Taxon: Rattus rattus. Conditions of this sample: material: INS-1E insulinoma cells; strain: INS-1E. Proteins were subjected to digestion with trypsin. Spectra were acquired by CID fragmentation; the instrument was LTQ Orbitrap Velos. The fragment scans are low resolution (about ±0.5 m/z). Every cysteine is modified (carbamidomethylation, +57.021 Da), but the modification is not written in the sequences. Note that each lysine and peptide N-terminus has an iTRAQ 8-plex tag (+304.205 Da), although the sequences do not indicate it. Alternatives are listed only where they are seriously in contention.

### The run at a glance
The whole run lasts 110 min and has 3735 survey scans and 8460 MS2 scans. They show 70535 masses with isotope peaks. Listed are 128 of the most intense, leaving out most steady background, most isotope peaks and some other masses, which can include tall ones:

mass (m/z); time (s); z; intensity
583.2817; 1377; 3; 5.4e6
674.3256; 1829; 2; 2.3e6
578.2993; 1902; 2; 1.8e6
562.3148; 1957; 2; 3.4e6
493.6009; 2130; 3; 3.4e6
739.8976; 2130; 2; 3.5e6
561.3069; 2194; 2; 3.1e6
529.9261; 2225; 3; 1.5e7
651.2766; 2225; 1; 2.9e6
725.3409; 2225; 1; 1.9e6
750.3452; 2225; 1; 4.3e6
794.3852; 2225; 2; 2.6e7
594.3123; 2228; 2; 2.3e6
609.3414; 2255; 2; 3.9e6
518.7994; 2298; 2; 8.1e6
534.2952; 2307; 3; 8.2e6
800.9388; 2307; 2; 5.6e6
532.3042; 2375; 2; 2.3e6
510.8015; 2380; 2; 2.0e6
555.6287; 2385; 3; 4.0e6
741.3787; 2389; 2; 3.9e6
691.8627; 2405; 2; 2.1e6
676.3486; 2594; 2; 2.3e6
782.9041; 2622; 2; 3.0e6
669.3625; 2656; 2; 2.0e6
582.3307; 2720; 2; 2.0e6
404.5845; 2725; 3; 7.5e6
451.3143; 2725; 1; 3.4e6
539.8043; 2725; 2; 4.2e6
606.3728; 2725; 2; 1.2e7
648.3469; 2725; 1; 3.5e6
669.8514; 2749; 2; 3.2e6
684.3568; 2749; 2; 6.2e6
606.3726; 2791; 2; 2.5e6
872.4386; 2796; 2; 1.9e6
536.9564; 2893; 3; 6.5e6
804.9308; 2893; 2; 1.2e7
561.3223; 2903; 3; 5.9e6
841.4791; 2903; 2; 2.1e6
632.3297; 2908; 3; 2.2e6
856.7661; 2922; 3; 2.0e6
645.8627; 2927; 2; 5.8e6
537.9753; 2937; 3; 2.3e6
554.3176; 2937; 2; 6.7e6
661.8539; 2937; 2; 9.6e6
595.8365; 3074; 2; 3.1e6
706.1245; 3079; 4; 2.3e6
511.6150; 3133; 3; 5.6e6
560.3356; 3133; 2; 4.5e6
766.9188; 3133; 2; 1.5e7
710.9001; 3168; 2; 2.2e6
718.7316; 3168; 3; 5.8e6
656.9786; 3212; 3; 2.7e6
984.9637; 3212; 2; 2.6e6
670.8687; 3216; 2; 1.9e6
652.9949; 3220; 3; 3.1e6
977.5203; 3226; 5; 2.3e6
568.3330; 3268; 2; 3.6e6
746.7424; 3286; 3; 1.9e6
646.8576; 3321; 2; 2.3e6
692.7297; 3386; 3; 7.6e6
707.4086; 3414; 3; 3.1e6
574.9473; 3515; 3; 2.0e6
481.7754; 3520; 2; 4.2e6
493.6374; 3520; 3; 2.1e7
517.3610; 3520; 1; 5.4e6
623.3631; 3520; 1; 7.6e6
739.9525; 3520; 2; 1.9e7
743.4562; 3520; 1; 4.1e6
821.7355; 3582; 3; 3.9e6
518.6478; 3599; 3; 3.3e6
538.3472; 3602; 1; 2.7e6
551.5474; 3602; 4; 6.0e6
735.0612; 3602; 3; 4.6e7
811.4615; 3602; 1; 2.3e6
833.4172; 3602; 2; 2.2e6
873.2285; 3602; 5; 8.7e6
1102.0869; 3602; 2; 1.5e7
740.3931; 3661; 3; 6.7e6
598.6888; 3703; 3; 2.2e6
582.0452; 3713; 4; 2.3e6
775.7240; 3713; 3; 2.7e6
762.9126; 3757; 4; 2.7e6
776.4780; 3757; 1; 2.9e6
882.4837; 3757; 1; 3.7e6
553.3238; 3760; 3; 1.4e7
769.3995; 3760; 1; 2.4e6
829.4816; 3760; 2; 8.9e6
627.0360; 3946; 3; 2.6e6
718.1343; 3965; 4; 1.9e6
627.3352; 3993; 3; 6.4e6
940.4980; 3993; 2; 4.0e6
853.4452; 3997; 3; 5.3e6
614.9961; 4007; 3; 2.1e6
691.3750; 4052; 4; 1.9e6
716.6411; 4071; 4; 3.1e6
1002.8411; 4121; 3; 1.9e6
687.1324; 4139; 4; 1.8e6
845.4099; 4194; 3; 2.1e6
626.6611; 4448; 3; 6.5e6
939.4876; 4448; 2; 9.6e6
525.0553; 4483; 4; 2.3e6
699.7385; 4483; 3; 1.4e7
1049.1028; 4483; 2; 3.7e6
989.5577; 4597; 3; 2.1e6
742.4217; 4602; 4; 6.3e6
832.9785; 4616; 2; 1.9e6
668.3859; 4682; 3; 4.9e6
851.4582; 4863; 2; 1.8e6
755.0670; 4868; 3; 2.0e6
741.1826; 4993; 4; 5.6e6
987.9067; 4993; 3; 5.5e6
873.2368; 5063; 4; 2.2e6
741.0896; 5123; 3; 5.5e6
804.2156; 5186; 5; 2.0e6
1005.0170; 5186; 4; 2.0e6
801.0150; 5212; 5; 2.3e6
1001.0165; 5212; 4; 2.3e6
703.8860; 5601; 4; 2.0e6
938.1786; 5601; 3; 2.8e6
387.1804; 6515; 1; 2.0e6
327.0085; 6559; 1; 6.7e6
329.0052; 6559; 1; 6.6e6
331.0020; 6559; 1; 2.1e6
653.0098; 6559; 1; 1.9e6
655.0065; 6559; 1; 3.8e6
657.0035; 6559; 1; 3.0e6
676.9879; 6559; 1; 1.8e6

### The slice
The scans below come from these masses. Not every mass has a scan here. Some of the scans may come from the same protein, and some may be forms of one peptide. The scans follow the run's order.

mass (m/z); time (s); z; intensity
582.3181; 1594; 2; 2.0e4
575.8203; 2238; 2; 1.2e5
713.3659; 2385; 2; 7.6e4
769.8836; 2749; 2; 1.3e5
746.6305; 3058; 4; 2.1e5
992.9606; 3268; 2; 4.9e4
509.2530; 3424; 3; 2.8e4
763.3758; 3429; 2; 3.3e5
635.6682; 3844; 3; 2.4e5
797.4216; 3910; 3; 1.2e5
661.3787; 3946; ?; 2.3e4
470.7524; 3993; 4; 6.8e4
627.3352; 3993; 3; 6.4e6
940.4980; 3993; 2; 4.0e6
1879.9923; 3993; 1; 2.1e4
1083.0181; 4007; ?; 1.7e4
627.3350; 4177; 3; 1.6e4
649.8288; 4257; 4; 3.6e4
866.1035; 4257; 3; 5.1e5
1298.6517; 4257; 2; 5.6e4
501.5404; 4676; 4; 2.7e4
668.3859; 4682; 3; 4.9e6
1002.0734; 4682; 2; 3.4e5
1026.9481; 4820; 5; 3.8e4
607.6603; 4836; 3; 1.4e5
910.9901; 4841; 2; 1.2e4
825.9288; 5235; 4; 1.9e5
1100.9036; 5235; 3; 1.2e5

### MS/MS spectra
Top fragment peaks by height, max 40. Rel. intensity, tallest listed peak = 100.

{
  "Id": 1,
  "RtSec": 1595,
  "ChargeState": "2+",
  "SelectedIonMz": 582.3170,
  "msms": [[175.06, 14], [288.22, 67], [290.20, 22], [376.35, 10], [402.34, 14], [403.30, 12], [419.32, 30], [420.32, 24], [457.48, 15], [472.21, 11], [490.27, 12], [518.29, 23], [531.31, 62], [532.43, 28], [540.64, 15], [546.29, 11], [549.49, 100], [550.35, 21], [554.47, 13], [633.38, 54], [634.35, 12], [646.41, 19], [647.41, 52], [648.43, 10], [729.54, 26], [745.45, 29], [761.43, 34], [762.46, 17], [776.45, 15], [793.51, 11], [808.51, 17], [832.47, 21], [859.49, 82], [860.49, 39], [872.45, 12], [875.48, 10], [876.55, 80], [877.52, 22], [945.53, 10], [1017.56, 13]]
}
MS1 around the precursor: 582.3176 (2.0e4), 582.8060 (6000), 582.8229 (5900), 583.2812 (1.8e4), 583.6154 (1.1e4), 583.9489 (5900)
Ranked matches: {"NVDENIR": 0.85, "NQVDDIR": 0.05}
More than one peptide fits the precursor and some of the fragments.
From: Pinin (Pnn, D3ZAY8, Rattus norvegicus)
Ion assignments (first sequence): 175.06 [y_1], 288.22 [y_2], 402.34 [y_3], 419.32 [b_1], 490.27 [a_2], 518.29 [b_2], 531.31 [y_4], 532.43 [y_4 13C], 633.38 [b_3], 634.35 [b_3 13C], 646.41 [y_5], 745.45 [y_6], 762.46 [b_4], 859.49 [b_5-NH3], 860.49 [b_5-NH3 13C], 876.55 [b_5], 877.52 [b_5 13C]

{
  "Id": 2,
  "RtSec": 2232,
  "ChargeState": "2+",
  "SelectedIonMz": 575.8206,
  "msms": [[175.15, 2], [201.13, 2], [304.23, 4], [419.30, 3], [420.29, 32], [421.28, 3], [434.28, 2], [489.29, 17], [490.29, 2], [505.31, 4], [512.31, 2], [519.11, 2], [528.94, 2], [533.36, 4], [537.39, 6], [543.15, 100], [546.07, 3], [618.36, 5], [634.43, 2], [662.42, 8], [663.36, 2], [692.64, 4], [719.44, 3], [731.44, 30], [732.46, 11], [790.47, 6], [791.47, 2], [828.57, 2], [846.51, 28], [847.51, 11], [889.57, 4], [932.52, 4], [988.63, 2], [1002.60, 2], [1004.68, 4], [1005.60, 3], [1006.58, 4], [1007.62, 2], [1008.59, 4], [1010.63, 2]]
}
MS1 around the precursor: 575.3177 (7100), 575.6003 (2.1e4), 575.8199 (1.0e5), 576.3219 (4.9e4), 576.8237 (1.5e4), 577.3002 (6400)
Ranked matches: {"DLEGAVSR": 0.99}
From: Pinin (Pnn, D3ZAY8, Rattus norvegicus)
Ion assignments: 175.15 [y_1], 420.29 [b_1], 421.28 [b_1 13C], 489.29 [y_5], 490.29 [y_5 13C], 505.31 [a_2], 533.36 [b_2], 618.36 [y_6], 634.43 [a_3], 662.42 [b_3], 663.36 [b_3 13C], 719.44 [b_4], 731.44 [y_7], 732.46 [y_7 13C], 790.47 [b_5], 791.47 [b_5 13C], 889.57 [b_6]

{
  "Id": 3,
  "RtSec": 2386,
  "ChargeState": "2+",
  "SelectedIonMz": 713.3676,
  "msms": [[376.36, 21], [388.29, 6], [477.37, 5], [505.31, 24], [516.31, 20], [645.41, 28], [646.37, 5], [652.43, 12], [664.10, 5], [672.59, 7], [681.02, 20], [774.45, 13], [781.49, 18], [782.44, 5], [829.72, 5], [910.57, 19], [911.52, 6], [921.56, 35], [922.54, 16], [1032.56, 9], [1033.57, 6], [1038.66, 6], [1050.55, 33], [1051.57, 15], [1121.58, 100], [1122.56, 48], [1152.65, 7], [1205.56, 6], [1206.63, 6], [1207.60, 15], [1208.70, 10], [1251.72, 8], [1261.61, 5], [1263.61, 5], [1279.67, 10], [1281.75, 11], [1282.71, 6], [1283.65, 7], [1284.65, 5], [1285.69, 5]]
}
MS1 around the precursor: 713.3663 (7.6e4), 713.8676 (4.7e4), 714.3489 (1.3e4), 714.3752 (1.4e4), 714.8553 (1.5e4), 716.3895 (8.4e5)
Ranked matches: {"AEFEEQNVR": 0.99}
From: CGG triplet repeat binding protein 1 (Cggbp1, D4ADB4, Rattus norvegicus)
Ion assignments: 376.36 [b_1], 388.29 [y_3], 477.37 [a_2], 505.31 [b_2], 516.31 [y_4], 645.41 [y_5], 646.37 [y_5 13C], 652.43 [b_3], 774.45 [y_6], 781.49 [b_4], 782.44 [b_4 13C], 910.57 [b_5], 911.52 [b_5 13C], 921.56 [y_7], 922.54 [y_7 13C], 1032.56 [y_8-H2O], 1038.66 [b_6], 1050.55 [y_8], 1051.57 [y_8 13C], 1152.65 [b_7], 1251.72 [b_8]

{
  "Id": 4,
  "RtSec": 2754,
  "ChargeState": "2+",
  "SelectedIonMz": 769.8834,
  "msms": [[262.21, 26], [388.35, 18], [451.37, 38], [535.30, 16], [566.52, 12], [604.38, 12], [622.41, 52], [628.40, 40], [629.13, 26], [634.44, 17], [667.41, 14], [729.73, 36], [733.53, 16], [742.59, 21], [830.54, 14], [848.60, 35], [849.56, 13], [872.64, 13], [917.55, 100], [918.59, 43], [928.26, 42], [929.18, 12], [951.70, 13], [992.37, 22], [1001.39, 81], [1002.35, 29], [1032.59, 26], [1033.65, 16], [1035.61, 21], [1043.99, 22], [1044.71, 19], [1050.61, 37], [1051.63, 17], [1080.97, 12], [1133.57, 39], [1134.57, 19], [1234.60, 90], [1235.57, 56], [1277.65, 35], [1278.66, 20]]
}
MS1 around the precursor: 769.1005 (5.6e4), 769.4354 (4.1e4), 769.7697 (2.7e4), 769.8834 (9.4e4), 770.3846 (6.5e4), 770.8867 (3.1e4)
Ranked matches: {"TTDSYYLESR": 0.99}
From: dual-specificity kinase (Clk1, D4ADG3, Rattus norvegicus)
Ion assignments: 262.21 [y_2], 604.38 [b_3-H2O], 622.41 [b_3], 667.41 [y_5], 830.54 [y_6], 872.64 [b_5], 917.55 [y_7], 918.59 [y_7 13C], 1032.59 [y_8], 1033.65 [y_8 13C], 1035.61 [b_6], 1133.57 [y_9], 1134.57 [y_9 13C], 1277.65 [b_8], 1278.66 [b_8 13C]

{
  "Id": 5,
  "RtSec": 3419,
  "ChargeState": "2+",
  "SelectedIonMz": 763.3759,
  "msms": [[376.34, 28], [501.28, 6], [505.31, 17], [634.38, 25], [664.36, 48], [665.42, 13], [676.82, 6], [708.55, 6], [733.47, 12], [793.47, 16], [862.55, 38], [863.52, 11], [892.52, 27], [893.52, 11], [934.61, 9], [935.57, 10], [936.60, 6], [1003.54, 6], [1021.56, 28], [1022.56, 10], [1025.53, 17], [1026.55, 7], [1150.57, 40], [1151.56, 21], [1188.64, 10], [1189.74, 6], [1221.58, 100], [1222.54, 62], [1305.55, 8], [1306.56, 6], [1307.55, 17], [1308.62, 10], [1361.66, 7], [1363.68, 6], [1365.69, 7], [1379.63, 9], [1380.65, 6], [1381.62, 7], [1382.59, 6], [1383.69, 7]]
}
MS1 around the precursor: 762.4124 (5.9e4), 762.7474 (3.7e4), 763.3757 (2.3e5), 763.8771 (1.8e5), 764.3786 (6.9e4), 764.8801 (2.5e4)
Ranked matches: {"AEEVEYYYR": 0.99}
From: Kinesin light chain (Klc2, A0A8I5Y868, Rattus norvegicus)
Ion assignments: 376.34 [b_1], 501.28 [y_3], 505.31 [b_2], 634.38 [b_3], 664.36 [y_4], 665.42 [y_4 13C], 733.47 [b_4], 793.47 [y_5], 862.55 [b_5], 863.52 [b_5 13C], 892.52 [y_6], 893.52 [y_6 13C], 1003.54 [y_7-H2O], 1021.56 [y_7], 1022.56 [y_7 13C], 1025.53 [b_6], 1026.55 [b_6 13C], 1150.57 [y_8], 1151.56 [y_8 13C], 1188.64 [b_7], 1189.74 [b_7 13C]

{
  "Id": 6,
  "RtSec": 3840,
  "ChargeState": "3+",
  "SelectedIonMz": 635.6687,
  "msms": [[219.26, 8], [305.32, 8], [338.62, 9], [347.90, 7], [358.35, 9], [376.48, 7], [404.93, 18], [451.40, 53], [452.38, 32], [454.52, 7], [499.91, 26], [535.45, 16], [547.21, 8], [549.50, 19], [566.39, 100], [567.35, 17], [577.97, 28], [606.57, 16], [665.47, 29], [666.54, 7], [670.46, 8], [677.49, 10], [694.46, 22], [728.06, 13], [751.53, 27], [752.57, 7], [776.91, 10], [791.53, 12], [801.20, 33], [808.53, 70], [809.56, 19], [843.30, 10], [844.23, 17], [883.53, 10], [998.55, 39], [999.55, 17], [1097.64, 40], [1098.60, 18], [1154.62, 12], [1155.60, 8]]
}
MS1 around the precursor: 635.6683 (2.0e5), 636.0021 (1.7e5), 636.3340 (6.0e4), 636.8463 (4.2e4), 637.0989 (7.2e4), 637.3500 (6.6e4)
Ranked matches: {"MSGNNLTSTEDK": 0.55}
From: Bromodomain and WD repeat domain containing 3 (Brwd3, A0A8I5ZZE0, Rattus norvegicus), if the peptide is right
Ion assignments: 347.90 [b_4(2+)], 404.93 [b_5(2+)], 451.40 [y_1], 549.50 [y_7(2+)], 566.39 [y_2], 567.35 [y_2 13C], 606.57 [y_8(2+)], 670.46 [b_10(2+)], 677.49 [y_3-H2O], 694.46 [b_4], 728.06 [b_11(2+)], 791.53 [b_5-NH3], 808.53 [b_5], 809.56 [b_5 13C], 883.53 [y_5], 1097.64 [y_7], 1098.60 [y_7 13C]

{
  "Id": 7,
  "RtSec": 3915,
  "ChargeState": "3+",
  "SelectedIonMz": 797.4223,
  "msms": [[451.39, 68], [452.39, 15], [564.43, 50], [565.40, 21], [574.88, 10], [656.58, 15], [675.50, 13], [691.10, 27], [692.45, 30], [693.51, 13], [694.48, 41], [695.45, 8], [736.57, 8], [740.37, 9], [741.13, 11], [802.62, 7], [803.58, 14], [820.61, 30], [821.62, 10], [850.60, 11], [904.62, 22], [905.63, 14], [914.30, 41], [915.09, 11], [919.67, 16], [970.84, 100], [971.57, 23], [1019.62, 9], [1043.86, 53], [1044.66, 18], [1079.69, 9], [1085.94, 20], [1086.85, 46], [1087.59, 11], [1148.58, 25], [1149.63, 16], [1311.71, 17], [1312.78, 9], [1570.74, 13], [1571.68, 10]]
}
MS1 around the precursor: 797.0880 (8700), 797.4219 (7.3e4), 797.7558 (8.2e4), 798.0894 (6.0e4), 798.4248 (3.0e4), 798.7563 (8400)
Ranked matches: {"M[Oxidation]IEPIDEYCVQQLK": 0.98}
From: Heat shock protein HSP 90-alpha (Hsp90aa1, P82995, Rattus norvegicus)
Ion assignments: 451.39 [y_1], 564.43 [y_2], 574.88 [b_7(2+)], 656.58 [b_8(2+)], 675.50 [y_3-NH3], 692.45 [y_3], 693.51 [y_3 13C], 694.48 [b_3], 695.45 [b_3 13C], 736.57 [b_9(2+)], 802.62 [y_4-H2O], 803.58 [y_4-NH3], 820.61 [y_4], 821.62 [y_4 13C], 904.62 [b_5], 905.63 [b_5 13C], 914.30 [b_12(2+)], 919.67 [y_5], 970.84 [b_13(2+)], 1019.62 [b_6], 1079.69 [y_6], 1148.58 [b_7], 1149.63 [b_7 13C], 1311.71 [b_8], 1312.78 [b_8 13C], 1570.74 [b_10], 1571.68 [b_10 13C]

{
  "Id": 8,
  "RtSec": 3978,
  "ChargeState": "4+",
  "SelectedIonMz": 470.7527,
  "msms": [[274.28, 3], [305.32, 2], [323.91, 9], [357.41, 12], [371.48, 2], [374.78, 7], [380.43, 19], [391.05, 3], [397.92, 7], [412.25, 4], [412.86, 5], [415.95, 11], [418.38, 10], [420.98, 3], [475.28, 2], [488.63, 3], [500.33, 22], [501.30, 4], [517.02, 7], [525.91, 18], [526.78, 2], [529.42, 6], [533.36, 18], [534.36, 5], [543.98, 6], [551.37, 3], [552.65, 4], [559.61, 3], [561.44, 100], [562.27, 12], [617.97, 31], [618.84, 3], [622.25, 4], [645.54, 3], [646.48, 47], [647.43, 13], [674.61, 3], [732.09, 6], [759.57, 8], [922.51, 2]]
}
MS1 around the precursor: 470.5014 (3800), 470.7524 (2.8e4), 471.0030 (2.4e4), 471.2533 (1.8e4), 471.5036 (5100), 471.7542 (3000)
Ranked matches: {"LDLIAQQM[Oxidation]M[Oxidation]PEVR": 0.99}
From: V-type proton ATPase subunit E 1 (Atp6v1e1, Q6PCU2, Rattus norvegicus)
Ion assignments: 274.28 [y_2], 323.91 [b_3(2+)], 380.43 [b_4(2+)], 397.92 [y_6(2+)], 415.95 [b_5(2+)], 418.38 [b_1], 500.33 [y_4], 501.30 [y_4 13C], 525.91 [y_8(2+)], 533.36 [b_2], 534.36 [b_2 13C], 543.98 [b_7(2+)], 561.44 [y_9(2+)], 617.97 [y_10(2+)], 646.48 [b_3], 647.43 [y_5], 674.61 [y_11(2+)], 732.09 [y_12(2+)], 759.57 [b_4], 922.51 [y_7]

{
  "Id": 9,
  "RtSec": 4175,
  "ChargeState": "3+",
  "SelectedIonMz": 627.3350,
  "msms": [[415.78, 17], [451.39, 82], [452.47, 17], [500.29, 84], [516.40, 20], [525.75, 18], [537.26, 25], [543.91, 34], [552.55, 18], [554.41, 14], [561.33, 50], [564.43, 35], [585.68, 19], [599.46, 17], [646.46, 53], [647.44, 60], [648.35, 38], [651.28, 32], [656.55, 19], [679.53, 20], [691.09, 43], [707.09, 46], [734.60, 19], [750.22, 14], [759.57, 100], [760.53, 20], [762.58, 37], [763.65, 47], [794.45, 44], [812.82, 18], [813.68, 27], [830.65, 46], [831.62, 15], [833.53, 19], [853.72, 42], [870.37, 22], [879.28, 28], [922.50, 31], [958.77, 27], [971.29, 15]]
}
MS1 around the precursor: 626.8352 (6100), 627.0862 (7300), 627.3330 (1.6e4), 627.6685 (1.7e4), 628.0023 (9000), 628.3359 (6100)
The same neutral mass as scan 8, at another charge, but 3 min later. Shared peaks include that scan's b_3, b_4, b_7(2+), y_4, y_5, y_7, y_8(2+) and y_9(2+).
Ranked matches: {"LDLIAQQM[Oxidation]M[Oxidation]PEVR": 0.99}
From: V-type proton ATPase subunit E 1 (Atp6v1e1, Q6PCU2, Rattus norvegicus)
Ion assignments: 500.29 [y_4], 525.75 [y_8(2+)], 543.91 [b_7(2+)], 561.33 [y_9(2+)], 646.46 [b_3], 647.44 [y_5], 691.09 [b_9(2+)], 759.57 [b_4], 760.53 [b_4 13C], 794.45 [y_6], 830.65 [b_5], 831.62 [b_5 13C], 853.72 [b_12(2+)], 922.50 [y_7], 958.77 [b_6]

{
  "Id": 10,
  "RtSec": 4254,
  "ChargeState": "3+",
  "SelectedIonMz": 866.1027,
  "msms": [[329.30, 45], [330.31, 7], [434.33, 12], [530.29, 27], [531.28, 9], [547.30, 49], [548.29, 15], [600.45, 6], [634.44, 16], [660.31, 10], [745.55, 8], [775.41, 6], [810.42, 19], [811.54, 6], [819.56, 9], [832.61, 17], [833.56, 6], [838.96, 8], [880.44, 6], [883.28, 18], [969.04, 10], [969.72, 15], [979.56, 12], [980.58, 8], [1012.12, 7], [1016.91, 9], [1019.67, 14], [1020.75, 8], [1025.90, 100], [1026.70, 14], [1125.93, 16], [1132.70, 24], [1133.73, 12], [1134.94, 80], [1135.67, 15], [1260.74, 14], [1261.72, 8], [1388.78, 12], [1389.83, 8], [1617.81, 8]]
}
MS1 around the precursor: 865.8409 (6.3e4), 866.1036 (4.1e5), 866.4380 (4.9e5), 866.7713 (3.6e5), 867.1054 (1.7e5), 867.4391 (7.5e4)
Ranked matches: {"ETVGQSLLQQTQM[Oxidation]GDIW[Dioxidation]PGR": 0.90}
From: Synaptotagmin-like protein 4 (Sytl4, Q8VHQ7, Rattus norvegicus)
Ion assignments: 329.30 [y_3], 434.33 [b_1], 530.29 [y_4-NH3], 531.28 [y_4-NH3 13C], 547.30 [y_4], 548.29 [y_4 13C], 634.44 [b_3], 660.31 [y_5 or y_11-NH3(2+)], 745.55 [b_11(2+)], 775.41 [y_6], 819.56 [b_5], 832.61 [y_7], 833.56 [y_7 13C], 880.44 [y_15-H2O(2+)], 883.28 [b_13(2+)], 969.04 [b_15(2+)], 979.56 [y_8], 980.58 [y_8 13C], 1019.67 [b_7], 1020.75 [b_7 13C], 1025.90 [b_16(2+)], 1132.70 [b_8], 1133.73 [b_8 13C], 1134.94 [b_17(2+)], 1260.74 [b_9], 1261.72 [b_9 13C], 1388.78 [b_10], 1389.83 [b_10 13C], 1617.81 [b_12]

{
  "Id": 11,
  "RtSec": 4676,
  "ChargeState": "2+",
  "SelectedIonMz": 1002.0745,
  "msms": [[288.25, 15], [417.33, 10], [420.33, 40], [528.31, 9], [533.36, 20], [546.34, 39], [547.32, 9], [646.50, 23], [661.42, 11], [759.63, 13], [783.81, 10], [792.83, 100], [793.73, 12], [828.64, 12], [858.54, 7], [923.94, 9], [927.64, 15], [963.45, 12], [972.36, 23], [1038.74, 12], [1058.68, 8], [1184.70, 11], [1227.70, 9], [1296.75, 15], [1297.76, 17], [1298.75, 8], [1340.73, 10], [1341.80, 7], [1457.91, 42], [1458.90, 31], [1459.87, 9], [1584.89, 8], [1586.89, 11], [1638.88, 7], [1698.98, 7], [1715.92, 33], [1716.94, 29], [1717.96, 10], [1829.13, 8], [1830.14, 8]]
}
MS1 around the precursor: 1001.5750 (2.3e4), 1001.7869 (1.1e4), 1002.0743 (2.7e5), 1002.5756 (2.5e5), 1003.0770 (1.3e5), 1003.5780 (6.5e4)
Ranked matches: {"DLILSVLQRDEELR": 0.99}
From: Synaptotagmin-like protein 4 (Sytl4, Q8VHQ7, Rattus norvegicus)
Ion assignments: 288.25 [y_2], 417.33 [y_3], 420.33 [b_1], 528.31 [y_4-H2O], 533.36 [b_2], 546.34 [y_4], 547.32 [y_4 13C], 646.50 [b_3], 661.42 [y_5], 759.63 [b_4], 792.83 [y_13(2+)], 828.64 [b_5-H2O], 858.54 [b_12(2+)], 927.64 [b_6-H2O], 1227.70 [y_10-NH3], 1340.73 [y_11-NH3], 1341.80 [y_11-NH3 13C], 1457.91 [b_10], 1458.90 [b_10 13C], 1586.89 [b_11], 1698.98 [b_12-NH3], 1715.92 [b_12], 1716.94 [b_12 13C], 1829.13 [b_13], 1830.14 [b_13 13C]

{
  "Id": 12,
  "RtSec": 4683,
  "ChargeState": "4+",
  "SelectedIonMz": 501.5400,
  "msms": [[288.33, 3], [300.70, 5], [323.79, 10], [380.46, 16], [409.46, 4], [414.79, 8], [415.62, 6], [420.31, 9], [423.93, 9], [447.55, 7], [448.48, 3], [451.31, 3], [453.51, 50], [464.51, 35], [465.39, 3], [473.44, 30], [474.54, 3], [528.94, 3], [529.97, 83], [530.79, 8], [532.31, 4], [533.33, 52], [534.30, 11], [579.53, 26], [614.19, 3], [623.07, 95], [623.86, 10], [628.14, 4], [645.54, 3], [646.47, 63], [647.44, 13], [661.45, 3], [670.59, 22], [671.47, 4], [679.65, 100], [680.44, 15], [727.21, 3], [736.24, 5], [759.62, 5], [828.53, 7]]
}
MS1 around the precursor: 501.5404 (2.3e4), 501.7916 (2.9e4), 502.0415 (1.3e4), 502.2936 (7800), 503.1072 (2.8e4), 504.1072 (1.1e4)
The same neutral mass as scan 11, in a different charge state and at about the same time. Recurring here: scan 11's b_1, b_2, b_3, b_4, y_2 and y_5.
Ranked matches: {"DLILSVLQRDEELR": 0.99}
From: Synaptotagmin-like protein 4 (Sytl4, Q8VHQ7, Rattus norvegicus)
Ion assignments: 288.33 [y_2], 323.79 [b_3(2+)], 380.46 [b_4(2+)], 420.31 [b_1], 423.93 [b_5(2+)], 453.51 [y_11(3+)], 473.44 [y_7(2+)], 529.97 [y_8(2+) or b_7(2+)], 533.33 [b_2], 534.30 [b_2 13C], 579.53 [y_9(2+)], 623.07 [y_10(2+)], 646.47 [b_3], 647.44 [b_3 13C], 661.45 [y_5], 670.59 [y_11-H2O(2+)], 679.65 [y_11(2+)], 736.24 [y_12(2+)], 759.62 [b_4], 828.53 [b_5-H2O]

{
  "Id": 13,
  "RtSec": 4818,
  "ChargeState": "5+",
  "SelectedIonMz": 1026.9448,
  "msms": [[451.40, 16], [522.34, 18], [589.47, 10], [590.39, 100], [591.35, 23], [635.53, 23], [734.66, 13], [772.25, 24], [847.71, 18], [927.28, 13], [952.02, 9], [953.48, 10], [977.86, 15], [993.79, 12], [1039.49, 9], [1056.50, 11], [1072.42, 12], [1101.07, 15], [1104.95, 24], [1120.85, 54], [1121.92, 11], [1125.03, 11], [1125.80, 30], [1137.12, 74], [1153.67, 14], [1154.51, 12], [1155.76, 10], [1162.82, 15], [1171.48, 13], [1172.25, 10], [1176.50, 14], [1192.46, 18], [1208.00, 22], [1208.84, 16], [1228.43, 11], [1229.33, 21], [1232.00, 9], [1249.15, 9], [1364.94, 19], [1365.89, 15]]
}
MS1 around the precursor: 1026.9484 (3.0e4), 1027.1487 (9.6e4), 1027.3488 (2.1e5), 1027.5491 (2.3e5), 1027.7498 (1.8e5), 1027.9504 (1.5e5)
Ranked matches: no confident match

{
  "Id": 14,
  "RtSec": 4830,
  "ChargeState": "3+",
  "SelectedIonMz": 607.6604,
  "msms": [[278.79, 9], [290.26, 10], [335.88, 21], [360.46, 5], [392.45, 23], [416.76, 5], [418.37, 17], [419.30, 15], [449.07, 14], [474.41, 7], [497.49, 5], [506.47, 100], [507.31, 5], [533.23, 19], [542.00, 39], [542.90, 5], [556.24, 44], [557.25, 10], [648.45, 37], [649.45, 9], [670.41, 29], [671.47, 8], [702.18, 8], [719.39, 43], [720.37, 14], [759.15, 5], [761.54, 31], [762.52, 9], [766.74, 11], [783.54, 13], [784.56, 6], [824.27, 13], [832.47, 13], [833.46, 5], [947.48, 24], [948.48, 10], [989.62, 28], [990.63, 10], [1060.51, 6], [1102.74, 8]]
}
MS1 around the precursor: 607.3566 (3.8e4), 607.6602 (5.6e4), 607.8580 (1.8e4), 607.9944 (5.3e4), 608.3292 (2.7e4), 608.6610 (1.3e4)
Ranked matches: {"LTELLDLYHEDR": 0.99}
From: Vir like m6A methyltransferase associated (Virma, D3ZKC9, Rattus norvegicus)
Ion assignments: 278.79 [y_4(2+)], 290.26 [y_2], 360.46 [y_5(2+)], 416.76 [y_6(2+)], 418.37 [b_1], 419.30 [y_3], 474.41 [y_7(2+)], 556.24 [y_4], 557.25 [y_4 13C], 648.45 [b_3], 649.45 [b_3 13C], 702.18 [b_9(2+)], 719.39 [y_5], 720.37 [y_5 13C], 761.54 [b_4], 762.52 [b_4 13C], 766.74 [b_10(2+)], 824.27 [b_11(2+)], 832.47 [y_6], 833.46 [y_6 13C], 947.48 [y_7], 948.48 [y_7 13C], 989.62 [b_6], 990.63 [b_6 13C], 1060.51 [y_8], 1102.74 [b_7]

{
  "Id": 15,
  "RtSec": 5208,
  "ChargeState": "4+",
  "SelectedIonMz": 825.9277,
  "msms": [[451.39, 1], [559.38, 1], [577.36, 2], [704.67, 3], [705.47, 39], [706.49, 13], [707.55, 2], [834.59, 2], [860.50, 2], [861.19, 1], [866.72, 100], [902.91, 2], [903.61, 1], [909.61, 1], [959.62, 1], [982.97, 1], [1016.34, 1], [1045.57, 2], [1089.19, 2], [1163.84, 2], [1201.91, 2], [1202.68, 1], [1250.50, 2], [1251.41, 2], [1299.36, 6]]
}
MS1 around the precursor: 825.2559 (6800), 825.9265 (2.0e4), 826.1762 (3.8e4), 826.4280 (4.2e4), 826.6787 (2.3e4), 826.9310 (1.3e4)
Ranked matches: {"NSAQPPPESGDLPTIEEALQIIHSAEPR": 0.90}
From: Calmodulin regulated spectrin-associated protein family, member 3 (Camsap3, A0A8I6AHT4, Rattus norvegicus)
Ion assignments: 705.47 [b_4], 706.49 [b_4 13C], 1250.50 [y_23(2+)]

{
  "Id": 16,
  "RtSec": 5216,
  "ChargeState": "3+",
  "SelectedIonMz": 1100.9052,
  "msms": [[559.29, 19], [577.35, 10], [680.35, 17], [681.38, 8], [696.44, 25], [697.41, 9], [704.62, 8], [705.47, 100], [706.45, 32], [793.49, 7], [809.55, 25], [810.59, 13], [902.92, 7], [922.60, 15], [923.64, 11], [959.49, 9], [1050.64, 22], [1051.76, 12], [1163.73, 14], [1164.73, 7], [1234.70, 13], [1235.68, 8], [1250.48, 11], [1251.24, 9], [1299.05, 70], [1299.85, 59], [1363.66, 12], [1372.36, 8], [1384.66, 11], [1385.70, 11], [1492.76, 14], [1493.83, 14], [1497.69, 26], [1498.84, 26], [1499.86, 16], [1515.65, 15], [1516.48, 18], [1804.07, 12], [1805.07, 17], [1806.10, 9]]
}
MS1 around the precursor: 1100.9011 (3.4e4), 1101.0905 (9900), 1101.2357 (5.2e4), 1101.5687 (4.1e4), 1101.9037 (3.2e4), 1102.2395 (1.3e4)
Ranked matches: {"NSAQPPPESGDLPTIEEALQIIHSAEPR": 0.99}
From: Calmodulin regulated spectrin-associated protein family, member 3 (Camsap3, A0A8I6AHT4, Rattus norvegicus)
Ion assignments: 559.29 [y_5], 577.35 [b_3], 696.44 [y_6], 697.41 [y_6 13C], 705.47 [b_4], 706.45 [b_4 13C], 809.55 [y_7], 810.59 [y_7 13C], 922.60 [y_8], 923.64 [y_8 13C], 959.49 [y_17(2+)], 1050.64 [y_9], 1051.76 [y_9 13C], 1163.73 [y_10], 1164.73 [y_10 13C], 1234.70 [y_11], 1235.68 [y_11 13C], 1250.48 [y_23(2+)], 1299.05 [y_24(2+)], 1363.66 [y_12], 1384.66 [b_11], 1385.70 [b_11 13C], 1492.76 [y_13], 1493.83 [y_13 13C], 1497.69 [b_12], 1498.84 [b_12 13C], 1515.65 [b_26(2+)], 1804.07 [y_16], 1805.07 [y_16 13C]

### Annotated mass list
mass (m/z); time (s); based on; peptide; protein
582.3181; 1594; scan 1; NVDENIR; Pnn
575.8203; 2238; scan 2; DLEGAVSR; Pnn
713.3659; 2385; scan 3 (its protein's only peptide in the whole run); AEFEEQNVR; Cggbp1 (rests on one peptide)
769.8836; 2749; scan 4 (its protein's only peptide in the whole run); TTDSYYLESR; Clk1 (rests on one peptide)
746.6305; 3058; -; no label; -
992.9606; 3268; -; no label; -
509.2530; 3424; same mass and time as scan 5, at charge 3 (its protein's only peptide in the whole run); AEEVEYYYR; Klc2 (rests on one peptide)
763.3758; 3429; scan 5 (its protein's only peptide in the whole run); AEEVEYYYR; Klc2 (rests on one peptide)
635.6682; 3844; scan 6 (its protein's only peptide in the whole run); MSGNNLTSTEDK (uncertain); Brwd3, if the peptide is right (rests on one peptide)
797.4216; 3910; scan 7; M[Oxidation]IEPIDEYCVQQLK; Hsp90aa1
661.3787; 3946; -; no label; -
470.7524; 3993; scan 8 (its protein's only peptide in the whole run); LDLIAQQM[Oxidation]M[Oxidation]PEVR; Atp6v1e1 (rests on one peptide)
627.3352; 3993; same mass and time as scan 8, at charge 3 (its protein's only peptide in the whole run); LDLIAQQM[Oxidation]M[Oxidation]PEVR; Atp6v1e1 (rests on one peptide)
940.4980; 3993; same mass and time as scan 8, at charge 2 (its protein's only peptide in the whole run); LDLIAQQM[Oxidation]M[Oxidation]PEVR; Atp6v1e1 (rests on one peptide)
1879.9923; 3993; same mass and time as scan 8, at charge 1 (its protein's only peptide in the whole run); LDLIAQQM[Oxidation]M[Oxidation]PEVR; Atp6v1e1 (rests on one peptide)
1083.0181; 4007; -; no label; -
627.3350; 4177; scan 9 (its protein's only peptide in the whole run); LDLIAQQM[Oxidation]M[Oxidation]PEVR; Atp6v1e1 (rests on one peptide)
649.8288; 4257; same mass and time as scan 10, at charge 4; ETVGQSLLQQTQM[Oxidation]GDIW[Dioxidation]PGR; Sytl4
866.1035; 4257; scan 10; ETVGQSLLQQTQM[Oxidation]GDIW[Dioxidation]PGR; Sytl4
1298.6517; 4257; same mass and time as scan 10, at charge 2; ETVGQSLLQQTQM[Oxidation]GDIW[Dioxidation]PGR; Sytl4
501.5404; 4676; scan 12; DLILSVLQRDEELR; Sytl4
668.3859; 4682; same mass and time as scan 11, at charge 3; DLILSVLQRDEELR; Sytl4
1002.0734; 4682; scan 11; DLILSVLQRDEELR; Sytl4
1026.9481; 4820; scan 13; no label; -
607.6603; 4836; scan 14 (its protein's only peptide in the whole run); LTELLDLYHEDR; Virma (rests on one peptide)
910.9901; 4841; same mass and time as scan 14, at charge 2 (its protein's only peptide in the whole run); LTELLDLYHEDR; Virma (rests on one peptide)
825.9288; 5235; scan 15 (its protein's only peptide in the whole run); NSAQPPPESGDLPTIEEALQIIHSAEPR; Camsap3 (rests on one peptide)
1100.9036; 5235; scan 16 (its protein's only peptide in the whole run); NSAQPPPESGDLPTIEEALQIIHSAEPR; Camsap3 (rests on one peptide)

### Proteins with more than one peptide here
- Scans 1 and 2: 2 peptides of Pinin (Pnn, D3ZAY8, Rattus norvegicus). These scans cover residues 21-27 and 78-85 of its 729 residues.
- Scans 10, 11 and 12: 2 peptides of Synaptotagmin-like protein 4 (Sytl4, Q8VHQ7, Rattus norvegicus). These scans cover residues 16-29 and 150-169 of its 672 residues.